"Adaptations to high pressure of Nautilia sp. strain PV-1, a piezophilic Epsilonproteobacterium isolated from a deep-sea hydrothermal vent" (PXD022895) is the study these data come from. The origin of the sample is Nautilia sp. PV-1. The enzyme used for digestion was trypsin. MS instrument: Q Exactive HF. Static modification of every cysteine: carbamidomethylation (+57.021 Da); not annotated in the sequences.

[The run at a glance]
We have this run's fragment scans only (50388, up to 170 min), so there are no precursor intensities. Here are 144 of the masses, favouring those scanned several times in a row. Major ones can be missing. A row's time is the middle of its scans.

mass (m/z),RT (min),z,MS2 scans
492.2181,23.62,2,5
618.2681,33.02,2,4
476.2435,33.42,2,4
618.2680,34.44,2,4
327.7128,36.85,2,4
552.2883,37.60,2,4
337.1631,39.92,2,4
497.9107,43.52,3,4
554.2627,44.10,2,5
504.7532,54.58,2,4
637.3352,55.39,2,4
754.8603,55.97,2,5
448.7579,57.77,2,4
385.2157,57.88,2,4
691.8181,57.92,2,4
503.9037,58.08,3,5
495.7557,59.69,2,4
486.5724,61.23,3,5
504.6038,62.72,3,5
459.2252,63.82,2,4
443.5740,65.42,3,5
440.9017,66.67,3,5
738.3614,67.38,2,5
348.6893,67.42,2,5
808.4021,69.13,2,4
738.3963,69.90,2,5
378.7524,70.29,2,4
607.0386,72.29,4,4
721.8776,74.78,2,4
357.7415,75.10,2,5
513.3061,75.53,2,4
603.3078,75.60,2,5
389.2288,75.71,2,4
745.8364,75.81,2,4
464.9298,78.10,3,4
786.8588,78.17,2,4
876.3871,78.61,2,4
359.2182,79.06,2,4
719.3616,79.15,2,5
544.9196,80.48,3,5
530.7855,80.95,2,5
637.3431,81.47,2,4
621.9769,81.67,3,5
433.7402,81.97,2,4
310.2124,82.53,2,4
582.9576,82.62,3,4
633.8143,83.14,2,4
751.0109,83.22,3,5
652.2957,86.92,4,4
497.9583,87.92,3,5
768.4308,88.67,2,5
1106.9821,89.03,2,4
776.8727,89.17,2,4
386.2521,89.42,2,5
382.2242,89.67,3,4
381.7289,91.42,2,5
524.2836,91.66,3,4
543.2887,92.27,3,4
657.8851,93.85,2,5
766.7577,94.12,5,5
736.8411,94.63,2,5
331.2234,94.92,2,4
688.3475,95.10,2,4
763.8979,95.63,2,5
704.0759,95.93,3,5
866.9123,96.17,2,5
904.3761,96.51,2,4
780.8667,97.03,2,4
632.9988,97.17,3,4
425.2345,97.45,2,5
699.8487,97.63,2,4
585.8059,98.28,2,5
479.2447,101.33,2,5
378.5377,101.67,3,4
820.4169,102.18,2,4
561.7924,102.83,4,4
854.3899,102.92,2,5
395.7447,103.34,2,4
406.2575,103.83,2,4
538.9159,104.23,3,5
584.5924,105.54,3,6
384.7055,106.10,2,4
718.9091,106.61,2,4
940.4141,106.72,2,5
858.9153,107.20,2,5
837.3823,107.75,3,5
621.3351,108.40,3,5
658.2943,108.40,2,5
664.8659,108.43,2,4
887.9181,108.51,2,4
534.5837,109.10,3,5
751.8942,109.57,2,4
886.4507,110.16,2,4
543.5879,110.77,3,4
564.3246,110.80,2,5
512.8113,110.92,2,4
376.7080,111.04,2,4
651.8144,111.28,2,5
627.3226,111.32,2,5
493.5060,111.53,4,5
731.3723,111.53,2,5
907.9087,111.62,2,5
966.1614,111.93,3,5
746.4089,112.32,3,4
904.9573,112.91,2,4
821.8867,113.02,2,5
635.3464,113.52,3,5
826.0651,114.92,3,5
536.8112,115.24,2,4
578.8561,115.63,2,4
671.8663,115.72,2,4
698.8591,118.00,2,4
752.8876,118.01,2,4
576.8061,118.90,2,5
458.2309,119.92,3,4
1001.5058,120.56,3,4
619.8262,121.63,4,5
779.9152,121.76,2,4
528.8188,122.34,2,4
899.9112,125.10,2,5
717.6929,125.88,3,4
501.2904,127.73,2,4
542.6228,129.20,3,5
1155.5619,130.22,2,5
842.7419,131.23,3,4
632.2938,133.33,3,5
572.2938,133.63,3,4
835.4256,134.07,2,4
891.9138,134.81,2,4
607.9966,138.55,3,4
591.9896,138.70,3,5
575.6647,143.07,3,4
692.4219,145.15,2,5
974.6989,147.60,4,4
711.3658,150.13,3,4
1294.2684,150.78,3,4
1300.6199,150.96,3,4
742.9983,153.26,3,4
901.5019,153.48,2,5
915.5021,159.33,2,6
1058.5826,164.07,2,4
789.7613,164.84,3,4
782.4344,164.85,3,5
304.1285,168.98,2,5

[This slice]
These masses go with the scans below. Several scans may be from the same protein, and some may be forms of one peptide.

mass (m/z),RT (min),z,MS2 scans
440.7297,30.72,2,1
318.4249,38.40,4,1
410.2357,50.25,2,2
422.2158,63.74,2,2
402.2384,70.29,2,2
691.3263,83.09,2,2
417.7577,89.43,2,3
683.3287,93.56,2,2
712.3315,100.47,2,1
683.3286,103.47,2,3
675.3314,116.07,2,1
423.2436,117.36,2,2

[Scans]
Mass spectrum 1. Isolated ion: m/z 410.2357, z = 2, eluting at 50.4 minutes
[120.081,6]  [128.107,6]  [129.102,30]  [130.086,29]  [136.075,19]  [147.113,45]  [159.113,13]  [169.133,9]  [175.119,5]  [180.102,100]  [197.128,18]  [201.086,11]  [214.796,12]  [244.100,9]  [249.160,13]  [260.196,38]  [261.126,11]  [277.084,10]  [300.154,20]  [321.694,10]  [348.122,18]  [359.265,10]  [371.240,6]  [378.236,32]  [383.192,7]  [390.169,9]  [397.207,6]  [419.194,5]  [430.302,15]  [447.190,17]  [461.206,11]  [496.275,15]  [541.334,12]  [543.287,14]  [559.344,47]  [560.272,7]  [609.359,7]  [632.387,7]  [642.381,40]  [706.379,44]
Peak labels: 147.113 y1 +K | 260.196 y2 +L | 359.265 y3 +V | 430.302 y4 +A | 559.344 y5 +E | 706.379 y6 +M[Oxidation] | 261.126 b2 +LM[Oxidation] | 390.169 b3 +E | 461.206 b4 +A | 560.272 b5 +V | 129.102 y1-H2O | 130.086 y1-NH3 | 541.334 y5-H2O | 642.381 y6-CH4SO | 197.128 b2-CH4SO | 397.207 b4-CH4SO | 496.275 b5-CH4SO | 609.359 b6-CH4SO | 378.236 prec-CH4SO^2+ | 300.154 internal-EAV | 348.122 internal-M[Oxidation]EA | 447.190 internal-M[Oxidation]EAV
Sequence: LM[Oxidation]EAVLK
Confidence: very high, 99%
From: Small ribosomal subunit protein uS8 (rpsH, B9L6L9, Nautilia profundicola)

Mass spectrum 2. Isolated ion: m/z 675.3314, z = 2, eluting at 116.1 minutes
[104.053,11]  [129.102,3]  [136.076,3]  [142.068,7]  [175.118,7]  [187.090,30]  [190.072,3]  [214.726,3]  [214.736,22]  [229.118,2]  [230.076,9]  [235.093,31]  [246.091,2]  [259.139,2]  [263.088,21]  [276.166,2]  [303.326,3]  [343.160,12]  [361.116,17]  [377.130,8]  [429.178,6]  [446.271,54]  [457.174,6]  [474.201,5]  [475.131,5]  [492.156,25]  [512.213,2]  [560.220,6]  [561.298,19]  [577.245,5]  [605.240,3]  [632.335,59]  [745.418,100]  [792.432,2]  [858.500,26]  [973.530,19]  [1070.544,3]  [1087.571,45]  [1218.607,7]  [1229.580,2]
Peak labels: 175.118 y1 +R | 276.166 y2 +T | 446.271 y4 +GL | 561.298 y5 +D | 632.335 y6 +A | 745.418 y7 +I | 858.500 y8 +I | 973.530 y9 +D | 1087.571 y10 +N | 1218.607 y11 +M | 263.088 b2 +MM | 377.130 b3 +N | 492.156 b4 +D | 605.240 b5 +I | 259.139 y2-NH3 | 1070.544 y10-NH3 | 475.131 b4-NH3 | 235.093 a2 | 577.245 a5 | 229.118 internal-DI | 230.076 internal-ND | 246.091 internal-MN | 343.160 internal-NDI | 361.116 internal-MND | 474.201 internal-MNDI | 104.053 M immonium
Sequence: MMNDIIADGLTR
Confidence: very high, 99%
From: Small ribosomal subunit protein uS8 (rpsH, B9L6L9, Nautilia profundicola)

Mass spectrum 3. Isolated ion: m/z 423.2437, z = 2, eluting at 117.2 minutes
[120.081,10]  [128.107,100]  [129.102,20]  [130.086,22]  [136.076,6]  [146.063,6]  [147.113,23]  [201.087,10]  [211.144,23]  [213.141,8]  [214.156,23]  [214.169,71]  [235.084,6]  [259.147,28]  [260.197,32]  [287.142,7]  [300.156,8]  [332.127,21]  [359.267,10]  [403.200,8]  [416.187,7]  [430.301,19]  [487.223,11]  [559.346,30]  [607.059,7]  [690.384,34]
Against scan 1, this peptide measures about 26.02 Da heavier. The peaks in common include that scan's y1, y2, y3, y4 and y5. Shifted by that mass: that scan's b2 to 287.142, b3 to 416.187, b4 to 487.223.
Peak labels: 147.113 y1 +K | 260.197 y2 +L | 359.267 y3 +V | 430.301 y4 +A | 559.346 y5 +E | 690.384 y6 +M | 287.142 b2 +[Acetyl]-LM | 416.187 b3 +E | 487.223 b4 +A | 129.102 y1-H2O | 130.086 y1-NH3 | 128.107 a1 | 259.147 a2 | 201.087 internal-EA | 300.156 internal-EAV | 332.127 internal-MEA
Sequence: [Acetyl]-LMEAVLK
Confidence: high, 90%
From: Small ribosomal subunit protein uS8 (rpsH, B9L6L9, Nautilia profundicola)

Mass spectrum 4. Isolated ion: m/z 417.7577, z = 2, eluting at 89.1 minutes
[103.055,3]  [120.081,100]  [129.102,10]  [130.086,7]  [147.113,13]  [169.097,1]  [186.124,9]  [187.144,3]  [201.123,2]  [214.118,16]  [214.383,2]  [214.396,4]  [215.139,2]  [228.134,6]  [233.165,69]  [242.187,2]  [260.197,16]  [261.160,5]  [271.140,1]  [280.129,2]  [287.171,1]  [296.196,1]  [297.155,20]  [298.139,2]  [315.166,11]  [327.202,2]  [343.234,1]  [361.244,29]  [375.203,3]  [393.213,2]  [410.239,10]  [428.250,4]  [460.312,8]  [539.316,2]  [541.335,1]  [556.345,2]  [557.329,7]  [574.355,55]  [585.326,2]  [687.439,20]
Peak labels: 147.113 y1 +K | 260.197 y2 +L | 361.244 y3 +T | 460.312 y4 +V | 574.355 y5 +N | 687.439 y6 +I | 261.160 b2 +FI | 375.203 b3 +N | 129.102 y1-H2O | 130.086 y1-NH3 | 242.187 y2-H2O | 343.234 y3-H2O | 556.345 y5-H2O | 557.329 y5-NH3 | 233.165 a2 | 186.124 internal-NV-CO | 187.144 internal-TL-CO | 201.123 internal-VT | 214.118 internal-NV | 215.139 internal-TL | 228.134 internal-IN | 297.155 internal-NVT-H2O | 315.166 internal-NVT | 327.202 internal-INV | 428.250 internal-INVT | 120.081 F immonium
Sequence: FINVTLK
Confidence: very high, 99%
From: Small ribosomal subunit protein uS8 (rpsH, B9L6L9, Nautilia profundicola)

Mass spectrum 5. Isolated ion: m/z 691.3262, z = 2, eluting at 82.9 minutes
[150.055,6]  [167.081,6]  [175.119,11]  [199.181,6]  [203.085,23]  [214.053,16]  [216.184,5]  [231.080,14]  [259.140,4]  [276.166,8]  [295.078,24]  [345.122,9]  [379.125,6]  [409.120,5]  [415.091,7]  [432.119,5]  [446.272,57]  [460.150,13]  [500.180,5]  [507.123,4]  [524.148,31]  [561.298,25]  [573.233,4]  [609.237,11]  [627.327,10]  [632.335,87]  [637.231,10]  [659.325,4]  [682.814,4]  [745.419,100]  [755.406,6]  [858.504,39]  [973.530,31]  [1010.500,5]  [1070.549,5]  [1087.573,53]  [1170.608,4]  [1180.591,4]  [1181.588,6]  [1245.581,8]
Against scan 2, the neutral mass is about 31.99 Da heavier. The peaks in common include that scan's y2, y4, y5, y6, y7, y8, y9 and y10. Moved by the same mass: that scan's b2 to 295.078, b3 to 409.120, b4 to 524.148, b5 to 637.231.
Peak labels: 175.119 y1 +R | 276.166 y2 +T | 446.272 y4 +GL | 561.298 y5 +D | 632.335 y6 +A | 745.419 y7 +I | 858.504 y8 +I | 973.530 y9 +D | 1087.573 y10 +N | 295.078 b2 +M[Oxidation]M[Oxidation] | 409.120 b3 +N | 524.148 b4 +D | 637.231 b5 +I | 259.140 y2-NH3 | 1070.549 y10-NH3 | 1170.608 y11-CH4SO | 231.080 b2-CH4SO | 345.122 b3-CH4SO | 460.150 b4-CH4SO | 507.123 b4-NH3 | 573.233 b5-CH4SO | 609.237 a5 | 659.325 prec-CH4SO^2+ | 682.814 prec-NH3^2+
Sequence: M[Oxidation]M[Oxidation]NDIIADGLTR
Confidence: very high, 99%
From: Small ribosomal subunit protein uS8 (rpsH, B9L6L9, Nautilia profundicola)

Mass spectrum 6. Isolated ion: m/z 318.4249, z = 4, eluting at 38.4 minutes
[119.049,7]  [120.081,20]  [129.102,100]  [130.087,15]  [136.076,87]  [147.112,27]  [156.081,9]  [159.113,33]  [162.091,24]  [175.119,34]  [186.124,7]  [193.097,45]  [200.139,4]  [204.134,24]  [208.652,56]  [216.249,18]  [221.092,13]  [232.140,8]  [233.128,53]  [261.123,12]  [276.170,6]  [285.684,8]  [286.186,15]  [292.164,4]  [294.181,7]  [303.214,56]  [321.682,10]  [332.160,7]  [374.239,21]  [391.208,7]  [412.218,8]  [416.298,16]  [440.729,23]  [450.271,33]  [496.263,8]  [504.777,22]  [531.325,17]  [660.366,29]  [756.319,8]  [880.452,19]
Peak labels: 175.119 y1 +R | 303.214 y2 +K | 416.298 y3 +I | 208.652 y3^2+ | 531.325 y4 +D | 660.366 y5 +E | 412.218 y6^2+ +Y | 880.452 y7 +G | 440.729 y7^2+ | 504.777 y8^2+ +K | 391.208 y9^3+ +Y | 286.186 y2-NH3 | 200.139 y3-NH3^2+ | 321.682 y5-H2O^2+ | 496.263 y8-NH3^2+ | 186.124 internal-KG | 193.097 internal-GY-CO | 221.092 internal-GY | 292.164 internal-YK | 136.076 Y immonium
Sequence: VYKGYEDIKR
Confidence: very high, 99%
From: Small ribosomal subunit protein uS8 (rpsH, B9L6L9, Nautilia profundicola)

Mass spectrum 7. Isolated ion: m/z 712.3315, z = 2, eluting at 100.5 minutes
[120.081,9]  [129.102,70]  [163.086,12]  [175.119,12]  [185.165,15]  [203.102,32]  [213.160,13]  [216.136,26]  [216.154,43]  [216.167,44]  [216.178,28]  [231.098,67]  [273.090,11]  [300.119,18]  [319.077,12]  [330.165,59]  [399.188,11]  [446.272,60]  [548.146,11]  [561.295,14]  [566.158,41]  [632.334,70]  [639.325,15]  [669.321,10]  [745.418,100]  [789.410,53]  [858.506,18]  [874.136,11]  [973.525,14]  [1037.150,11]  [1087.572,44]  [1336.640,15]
Compared with scan 5, this peptide measures about 42.01 Da heavier. The peaks in common include that scan's y1, y4, y5, y6, y7, y8, y9 and y10. Moved by the same mass: that scan's b4 to 566.158.
Peak labels: 175.119 y1 +R | 446.272 y4 +GLT | 561.295 y5 +D | 632.334 y6 +A | 745.418 y7 +I | 858.506 y8 +I | 973.525 y9 +D | 1087.572 y10 +N | 566.158 b4 | 273.090 b2-CH4SO | 319.077 b2-H2O | 548.146 b4-H2O
Sequence: [Acetyl]-M[Oxidation]M[Oxidation]NDIIADGLTR
Confidence: very high, 99%
From: Small ribosomal subunit protein uS8 (rpsH, B9L6L9, Nautilia profundicola)

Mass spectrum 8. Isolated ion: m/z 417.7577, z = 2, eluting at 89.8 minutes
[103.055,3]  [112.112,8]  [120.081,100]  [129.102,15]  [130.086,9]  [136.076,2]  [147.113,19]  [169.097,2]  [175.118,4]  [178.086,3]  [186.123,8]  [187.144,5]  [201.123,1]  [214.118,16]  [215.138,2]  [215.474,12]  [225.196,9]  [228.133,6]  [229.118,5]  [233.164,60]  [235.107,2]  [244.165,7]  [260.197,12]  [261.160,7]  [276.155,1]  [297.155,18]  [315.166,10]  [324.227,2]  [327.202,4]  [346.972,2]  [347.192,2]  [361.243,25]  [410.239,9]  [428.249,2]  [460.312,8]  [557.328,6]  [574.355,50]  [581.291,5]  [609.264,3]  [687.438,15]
Same precursor as scan 4. Recurring here: that scan's b2, y1, y2, y3, y4, y5 and y6.
Peak labels: 147.113 y1 +K | 260.197 y2 +L | 361.243 y3 +T | 460.312 y4 +V | 574.355 y5 +N | 687.438 y6 +I | 261.160 b2 +FI | 129.102 y1-H2O | 130.086 y1-NH3 | 557.328 y5-NH3 | 233.164 a2 | 186.123 internal-NV-CO | 187.144 internal-TL-CO | 201.123 internal-VT | 214.118 internal-NV | 215.138 internal-TL | 228.133 internal-IN | 297.155 internal-NVT-H2O | 315.166 internal-NVT | 327.202 internal-INV | 428.249 internal-INVT | 120.081 F immonium
Sequence: FINVTLK
Confidence: very high, 99%
From: Small ribosomal subunit protein uS8 (rpsH, B9L6L9, Nautilia profundicola)

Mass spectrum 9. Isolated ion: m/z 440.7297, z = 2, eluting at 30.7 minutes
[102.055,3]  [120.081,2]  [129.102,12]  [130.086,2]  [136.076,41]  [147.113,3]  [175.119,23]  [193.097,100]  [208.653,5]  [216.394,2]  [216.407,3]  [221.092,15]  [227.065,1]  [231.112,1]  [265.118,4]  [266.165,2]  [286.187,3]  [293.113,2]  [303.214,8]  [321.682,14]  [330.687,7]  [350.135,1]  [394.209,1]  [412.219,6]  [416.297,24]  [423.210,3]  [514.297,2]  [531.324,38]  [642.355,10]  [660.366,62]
Relative to scan 6, this peptide measures about 390.23 Da lighter. Shared peaks include that scan's y1, y2, y3, y4, y5 and y6^2+.
Peak labels: 175.119 y1 +R | 303.214 y2 +K | 416.297 y3 +I | 531.324 y4 +D | 266.165 y4^2+ | 660.366 y5 +E | 330.687 y5^2+ | 412.219 y6^2+ +Y | 221.092 b2 +GY | 350.135 b3 +E | 286.187 y2-NH3 | 514.297 y4-NH3 | 642.355 y5-H2O | 321.682 y5-H2O^2+ | 193.097 a2 | 265.118 internal-YE-CO | 293.113 internal-YE | 102.055 E immonium | 136.076 Y immonium
Sequence: GYEDIKR
Confidence: very high, 99%
From: Small ribosomal subunit protein uS8 (rpsH, B9L6L9, Nautilia profundicola)

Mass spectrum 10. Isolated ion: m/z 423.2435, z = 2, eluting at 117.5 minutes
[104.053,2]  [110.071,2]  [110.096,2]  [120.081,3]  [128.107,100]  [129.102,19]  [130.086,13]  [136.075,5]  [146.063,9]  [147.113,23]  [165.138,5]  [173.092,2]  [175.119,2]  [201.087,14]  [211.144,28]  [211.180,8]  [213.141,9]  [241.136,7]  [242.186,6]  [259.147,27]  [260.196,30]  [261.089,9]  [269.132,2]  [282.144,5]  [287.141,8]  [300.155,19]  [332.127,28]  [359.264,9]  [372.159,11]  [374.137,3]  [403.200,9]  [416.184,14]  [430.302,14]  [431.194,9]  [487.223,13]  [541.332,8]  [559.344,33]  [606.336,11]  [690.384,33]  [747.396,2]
Same precursor as scan 3 and at about the same time. The peaks in common include scan 3's b3, b4, y1, y2, y3, y4, y5 and y6.
Peak labels: 147.113 y1 +K | 260.196 y2 +L | 359.264 y3 +V | 430.302 y4 +A | 559.344 y5 +E | 690.384 y6 +M | 287.141 b2 +[Acetyl]-LM | 416.184 b3 +E | 487.223 b4 +A | 129.102 y1-H2O | 130.086 y1-NH3 | 242.186 y2-H2O | 541.332 y5-H2O | 269.132 b2-H2O | 128.107 a1 | 259.147 a2 | 173.092 internal-EA-CO | 201.087 internal-EA | 261.089 internal-ME | 282.144 internal-EAV-H2O | 300.155 internal-EAV | 332.127 internal-MEA | 431.194 internal-MEAV | 104.053 M immonium
Sequence: [Acetyl]-LMEAVLK
Confidence: high, 90%
From: Small ribosomal subunit protein uS8 (rpsH, B9L6L9, Nautilia profundicola)

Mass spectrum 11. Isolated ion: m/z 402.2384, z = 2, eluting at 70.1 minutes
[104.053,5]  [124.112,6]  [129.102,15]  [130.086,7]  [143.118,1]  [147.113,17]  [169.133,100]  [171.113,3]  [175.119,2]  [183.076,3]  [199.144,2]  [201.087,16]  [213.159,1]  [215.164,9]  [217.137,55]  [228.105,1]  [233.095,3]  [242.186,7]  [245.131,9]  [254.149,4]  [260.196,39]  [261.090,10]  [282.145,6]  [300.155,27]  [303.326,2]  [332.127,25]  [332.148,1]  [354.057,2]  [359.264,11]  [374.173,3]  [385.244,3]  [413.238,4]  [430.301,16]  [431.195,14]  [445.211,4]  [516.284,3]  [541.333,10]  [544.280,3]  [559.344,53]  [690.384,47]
Against scan 1, this peptide measures about 15.99 Da lighter. Recurring here: scan 1's y1, y2, y3, y4 and y5. Moved by the same mass: that scan's b2 to 245.131, b3 to 374.173, b4 to 445.211, b5 to 544.280, y6 to 690.384.
Peak labels: 147.113 y1 +K | 260.196 y2 +L | 359.264 y3 +V | 430.301 y4 +A | 559.344 y5 +E | 690.384 y6 +M | 245.131 b2 +LM | 374.173 b3 +E | 445.211 b4 +A | 544.280 b5 +V | 129.102 y1-H2O | 130.086 y1-NH3 | 242.186 y2-H2O | 541.333 y5-H2O | 217.137 a2 | 516.284 a5 | 143.118 internal-AV-CO | 171.113 internal-AV | 183.076 internal-EA-H2O | 201.087 internal-EA | 213.159 internal-VL | 233.095 internal-ME-CO | 261.090 internal-ME | 282.145 internal-EAV-H2O | 300.155 internal-EAV | 332.127 internal-MEA | 413.238 internal-EAVL | 431.195 internal-MEAV | 104.053 M immonium
Sequence: LMEAVLK
Confidence: very high, 99%
From: Small ribosomal subunit protein uS8 (rpsH, B9L6L9, Nautilia profundicola)

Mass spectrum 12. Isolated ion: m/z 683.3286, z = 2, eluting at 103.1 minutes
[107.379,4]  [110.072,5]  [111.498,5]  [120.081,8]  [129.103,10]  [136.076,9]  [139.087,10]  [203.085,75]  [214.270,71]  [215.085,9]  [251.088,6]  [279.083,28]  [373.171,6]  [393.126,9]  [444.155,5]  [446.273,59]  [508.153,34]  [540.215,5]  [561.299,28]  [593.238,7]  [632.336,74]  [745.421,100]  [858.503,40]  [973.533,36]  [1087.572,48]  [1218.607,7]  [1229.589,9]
Relative to scan 5, this peptide measures about 16.00 Da lighter. Recurring here: scan 5's y4, y5, y6, y7, y8, y9 and y10. Shifted by that mass: scan 5's b2 to 279.083, b3 to 393.126, b4 to 508.153.
Peak labels: 446.273 y4 | 561.299 y5 +D | 632.336 y6 +A | 745.421 y7 +I | 858.503 y8 +I | 973.533 y9 +D | 1087.572 y10 +N | 1218.607 y11 +M | 279.083 b2 +M[Oxidation]M | 393.126 b3 +N | 508.153 b4 +D | 215.085 b2-CH4SO | 444.155 b4-CH4SO | 251.088 a2
Sequence: M[Oxidation]MNDIIADGLTR
Confidence: moderate, 70%
Close rivals: MM[Oxidation]NDIIADGLTR, very low, 25%
From: Small ribosomal subunit protein uS8 (rpsH, B9L6L9, Nautilia profundicola)

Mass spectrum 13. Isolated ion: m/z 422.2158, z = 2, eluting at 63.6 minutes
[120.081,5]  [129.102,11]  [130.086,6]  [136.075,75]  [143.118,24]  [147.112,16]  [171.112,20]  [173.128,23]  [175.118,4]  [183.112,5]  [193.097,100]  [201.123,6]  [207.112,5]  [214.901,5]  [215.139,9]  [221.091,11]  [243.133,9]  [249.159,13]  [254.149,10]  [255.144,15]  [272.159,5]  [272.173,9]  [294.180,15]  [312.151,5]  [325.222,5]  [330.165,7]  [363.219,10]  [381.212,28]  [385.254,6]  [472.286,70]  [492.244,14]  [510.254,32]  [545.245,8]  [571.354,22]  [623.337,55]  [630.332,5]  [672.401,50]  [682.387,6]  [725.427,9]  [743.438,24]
Peak labels: 147.112 y1 +K | 294.180 y2 +F | 381.212 y3 +S | 510.254 y4 +E | 623.337 y5 +I | 221.091 b2 +GY | 129.102 y1-H2O | 130.086 y1-NH3 | 492.244 y4-H2O | 193.097 a2 | 215.139 internal-IE-CO | 243.133 internal-IE | 330.165 internal-IES | 120.081 F immonium | 136.075 Y immonium
Sequence: GYIESFK
Confidence: very high, 99%
From: Small ribosomal subunit protein uS8 (rpsH, B9L6L9, Nautilia profundicola)
Probable co-eluting peptide: VATVSLPR, charge 2, m/z 421.76; its peaks: 171.112 b2 | 175.118 y1 | 272.159 b3 | 272.173 y2 | 385.254 y3 | 472.286 y4 | 571.354 y5 | 672.401 y6 | 743.438 y7

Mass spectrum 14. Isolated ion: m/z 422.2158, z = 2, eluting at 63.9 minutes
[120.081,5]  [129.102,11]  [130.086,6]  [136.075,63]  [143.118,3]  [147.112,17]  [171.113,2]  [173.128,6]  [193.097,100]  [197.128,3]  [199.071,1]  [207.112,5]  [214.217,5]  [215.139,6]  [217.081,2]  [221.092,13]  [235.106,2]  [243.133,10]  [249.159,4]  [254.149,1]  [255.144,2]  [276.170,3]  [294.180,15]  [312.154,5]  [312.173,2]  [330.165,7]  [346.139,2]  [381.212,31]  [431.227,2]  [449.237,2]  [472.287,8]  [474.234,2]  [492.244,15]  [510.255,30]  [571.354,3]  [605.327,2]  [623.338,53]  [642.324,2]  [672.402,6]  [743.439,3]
Same precursor as scan 13 and at about the same time. The peaks in common include that scan's b2, y1, y2, y3, y4 and y5.
Peak labels: 147.112 y1 +K | 294.180 y2 +F | 381.212 y3 +S | 510.255 y4 +E | 623.338 y5 +I | 312.173 y5^2+ | 221.092 b2 +GY | 129.102 y1-H2O | 130.086 y1-NH3 | 276.170 y2-H2O | 492.244 y4-H2O | 605.327 y5-H2O | 193.097 a2 | 199.071 internal-ES-H2O | 207.112 internal-SF-CO | 215.139 internal-IE-CO | 217.081 internal-ES | 235.106 internal-SF | 243.133 internal-IE | 312.154 internal-IES-H2O | 330.165 internal-IES | 120.081 F immonium | 136.075 Y immonium
Sequence: GYIESFK
Confidence: very high, 99%
From: Small ribosomal subunit protein uS8 (rpsH, B9L6L9, Nautilia profundicola)
Probable co-eluting peptide: VATVSLPR, charge 2, m/z 421.76; its peaks: 171.113 b2 | 472.287 y4 | 571.354 y5 | 672.402 y6 | 743.439 y7

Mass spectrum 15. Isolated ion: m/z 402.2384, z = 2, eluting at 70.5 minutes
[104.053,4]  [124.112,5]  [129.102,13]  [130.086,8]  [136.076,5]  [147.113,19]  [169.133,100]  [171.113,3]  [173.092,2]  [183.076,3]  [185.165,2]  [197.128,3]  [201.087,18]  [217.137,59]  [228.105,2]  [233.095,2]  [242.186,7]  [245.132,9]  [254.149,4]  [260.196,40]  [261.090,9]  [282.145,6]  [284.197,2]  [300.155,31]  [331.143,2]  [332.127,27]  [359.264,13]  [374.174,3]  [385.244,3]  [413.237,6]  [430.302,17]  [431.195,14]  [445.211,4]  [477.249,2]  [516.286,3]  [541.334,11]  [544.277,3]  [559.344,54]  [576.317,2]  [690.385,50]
Same precursor as scan 11 and at about the same time. Shared peaks include scan 11's b4, b5, y1, y2, y3, y4, y5 and y6.
Peak labels: 147.113 y1 +K | 260.196 y2 +L | 359.264 y3 +V | 430.302 y4 +A | 559.344 y5 +E | 690.385 y6 +M | 245.132 b2 +LM | 374.174 b3 +E | 445.211 b4 +A | 544.277 b5 +V | 129.102 y1-H2O | 130.086 y1-NH3 | 242.186 y2-H2O | 541.334 y5-H2O | 217.137 a2 | 516.286 a5 | 171.113 internal-AV | 173.092 internal-EA-CO | 183.076 internal-EA-H2O | 201.087 internal-EA | 233.095 internal-ME-CO | 261.090 internal-ME | 282.145 internal-EAV-H2O | 284.197 internal-AVL | 300.155 internal-EAV | 332.127 internal-MEA | 413.237 internal-EAVL | 431.195 internal-MEAV | 104.053 M immonium
Sequence: LMEAVLK
Confidence: very high, 99%
From: Small ribosomal subunit protein uS8 (rpsH, B9L6L9, Nautilia profundicola)

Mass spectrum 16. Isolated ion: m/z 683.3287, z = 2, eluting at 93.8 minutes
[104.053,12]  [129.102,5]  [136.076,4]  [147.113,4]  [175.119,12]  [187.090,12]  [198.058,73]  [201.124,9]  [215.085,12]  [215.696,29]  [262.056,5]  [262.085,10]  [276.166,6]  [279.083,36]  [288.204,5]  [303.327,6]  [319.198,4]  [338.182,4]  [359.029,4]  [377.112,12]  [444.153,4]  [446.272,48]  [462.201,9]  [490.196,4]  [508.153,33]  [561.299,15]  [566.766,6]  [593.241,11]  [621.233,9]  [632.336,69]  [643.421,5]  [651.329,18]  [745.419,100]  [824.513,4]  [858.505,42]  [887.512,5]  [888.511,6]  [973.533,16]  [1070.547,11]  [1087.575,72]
Against scan 5, this peptide measures about 15.99 Da lighter. Shared peaks include that scan's y2, y4, y5, y6, y7, y8, y9 and y10. Shifted by that mass: scan 5's b2 to 279.083, b4 to 508.153, b5 to 621.233.
Peak labels: 175.119 y1 +R | 276.166 y2 +T | 446.272 y4 +GL | 561.299 y5 +D | 632.336 y6 +A | 745.419 y7 +I | 858.505 y8 +I | 973.533 y9 +D | 1087.575 y10 +N | 279.083 b2 +MM[Oxidation] | 508.153 b4 +ND | 621.233 b5 +I | 1070.547 y10-NH3 | 215.085 b2-CH4SO | 444.153 b4-CH4SO | 593.241 a5 | 651.329 prec-CH4SO^2+ | 262.085 internal-M[Oxidation]N | 377.112 internal-M[Oxidation]ND | 490.196 internal-M[Oxidation]NDI | 104.053 M immonium
Sequence: MM[Oxidation]NDIIADGLTR
Confidence: moderate, 80%
Close rivals: M[Oxidation]MNDIIADGLTR, very low, 15%
From: Small ribosomal subunit protein uS8 (rpsH, B9L6L9, Nautilia profundicola)

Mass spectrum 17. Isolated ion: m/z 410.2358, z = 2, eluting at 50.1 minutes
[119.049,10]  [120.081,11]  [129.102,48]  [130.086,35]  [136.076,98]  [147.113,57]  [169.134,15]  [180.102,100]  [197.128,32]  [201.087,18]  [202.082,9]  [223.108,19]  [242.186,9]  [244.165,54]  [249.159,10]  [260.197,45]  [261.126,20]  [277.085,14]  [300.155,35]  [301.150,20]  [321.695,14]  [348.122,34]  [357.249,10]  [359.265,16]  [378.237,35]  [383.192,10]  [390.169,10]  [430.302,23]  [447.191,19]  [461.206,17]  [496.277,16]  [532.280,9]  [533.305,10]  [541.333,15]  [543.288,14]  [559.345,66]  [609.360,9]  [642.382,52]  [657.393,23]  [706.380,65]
Same precursor as scan 1 and at about the same time. The peaks in common include scan 1's b3, b4, y1, y2, y3, y4, y5 and y6.
Peak labels: 147.113 y1 +K | 260.197 y2 +L | 359.265 y3 +V | 430.302 y4 +A | 559.345 y5 +E | 706.380 y6 +M[Oxidation] | 261.126 b2 +LM[Oxidation] | 390.169 b3 +E | 461.206 b4 +A | 129.102 y1-H2O | 130.086 y1-NH3 | 242.186 y2-H2O | 541.333 y5-H2O | 642.382 y6-CH4SO | 197.128 b2-CH4SO | 496.277 b5-CH4SO | 609.360 b6-CH4SO | 378.237 prec-CH4SO^2+ | 300.155 internal-EAV | 348.122 internal-M[Oxidation]EA | 447.191 internal-M[Oxidation]EAV
Sequence: LM[Oxidation]EAVLK
Confidence: very high, 99%
From: Small ribosomal subunit protein uS8 (rpsH, B9L6L9, Nautilia profundicola)

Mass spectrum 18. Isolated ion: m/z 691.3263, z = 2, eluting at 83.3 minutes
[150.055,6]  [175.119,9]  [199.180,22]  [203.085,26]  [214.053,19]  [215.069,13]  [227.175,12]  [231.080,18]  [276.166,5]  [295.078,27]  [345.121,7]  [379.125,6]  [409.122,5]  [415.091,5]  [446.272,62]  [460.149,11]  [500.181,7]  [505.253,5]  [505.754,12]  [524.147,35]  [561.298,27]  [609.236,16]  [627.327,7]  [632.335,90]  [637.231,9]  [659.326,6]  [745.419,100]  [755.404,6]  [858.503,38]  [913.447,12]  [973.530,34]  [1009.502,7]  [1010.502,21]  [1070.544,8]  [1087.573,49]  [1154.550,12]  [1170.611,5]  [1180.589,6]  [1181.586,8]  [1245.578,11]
Same precursor as scan 5 and at about the same time. The peaks in common include scan 5's y2, y4, y5, y6, y7, y8, y9 and y10.
Peak labels: 175.119 y1 +R | 276.166 y2 +T | 446.272 y4 +GL | 561.298 y5 +D | 632.335 y6 +A | 745.419 y7 +I | 858.503 y8 +I | 973.530 y9 +D | 1087.573 y10 +N | 295.078 b2 +M[Oxidation]M[Oxidation] | 409.122 b3 +N | 524.147 b4 +D | 637.231 b5 +I | 1070.544 y10-NH3 | 1170.611 y11-CH4SO | 231.080 b2-CH4SO | 345.121 b3-CH4SO | 460.149 b4-CH4SO | 609.236 a5 | 659.326 prec-CH4SO^2+ | 199.180 internal-II-CO | 227.175 internal-II
Sequence: M[Oxidation]M[Oxidation]NDIIADGLTR
Confidence: very high, 99%
From: Small ribosomal subunit protein uS8 (rpsH, B9L6L9, Nautilia profundicola)

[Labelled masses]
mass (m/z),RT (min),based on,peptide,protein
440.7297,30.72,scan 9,GYEDIKR,rpsH
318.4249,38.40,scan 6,VYKGYEDIKR,rpsH
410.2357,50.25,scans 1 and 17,LM[Oxidation]EAVLK,rpsH
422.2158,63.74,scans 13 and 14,GYIESFK,rpsH
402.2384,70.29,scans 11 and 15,LMEAVLK,rpsH
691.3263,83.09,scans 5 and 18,M[Oxidation]M[Oxidation]NDIIADGLTR,rpsH
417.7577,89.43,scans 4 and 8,FINVTLK,rpsH
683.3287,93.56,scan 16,MM[Oxidation]NDIIADGLTR (site uncertain),rpsH
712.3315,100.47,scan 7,[Acetyl]-M[Oxidation]M[Oxidation]NDIIADGLTR,rpsH
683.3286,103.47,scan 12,M[Oxidation]MNDIIADGLTR (site uncertain),rpsH
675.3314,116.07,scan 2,MMNDIIADGLTR,rpsH
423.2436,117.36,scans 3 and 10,[Acetyl]-LMEAVLK,rpsH

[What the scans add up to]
- Scans 1, 2, 3, 4, 5, 6, 7, 8, 9, 10, 11, 12, 13, 14, 15, 16, 17 and 18: 6 peptides of Small ribosomal subunit protein uS8 (rpsH, B9L6L9, Nautilia profundicola). These scans cover residues 1-12, 31-37, 43-49, 58-64 and 86-95 of its 131 residues.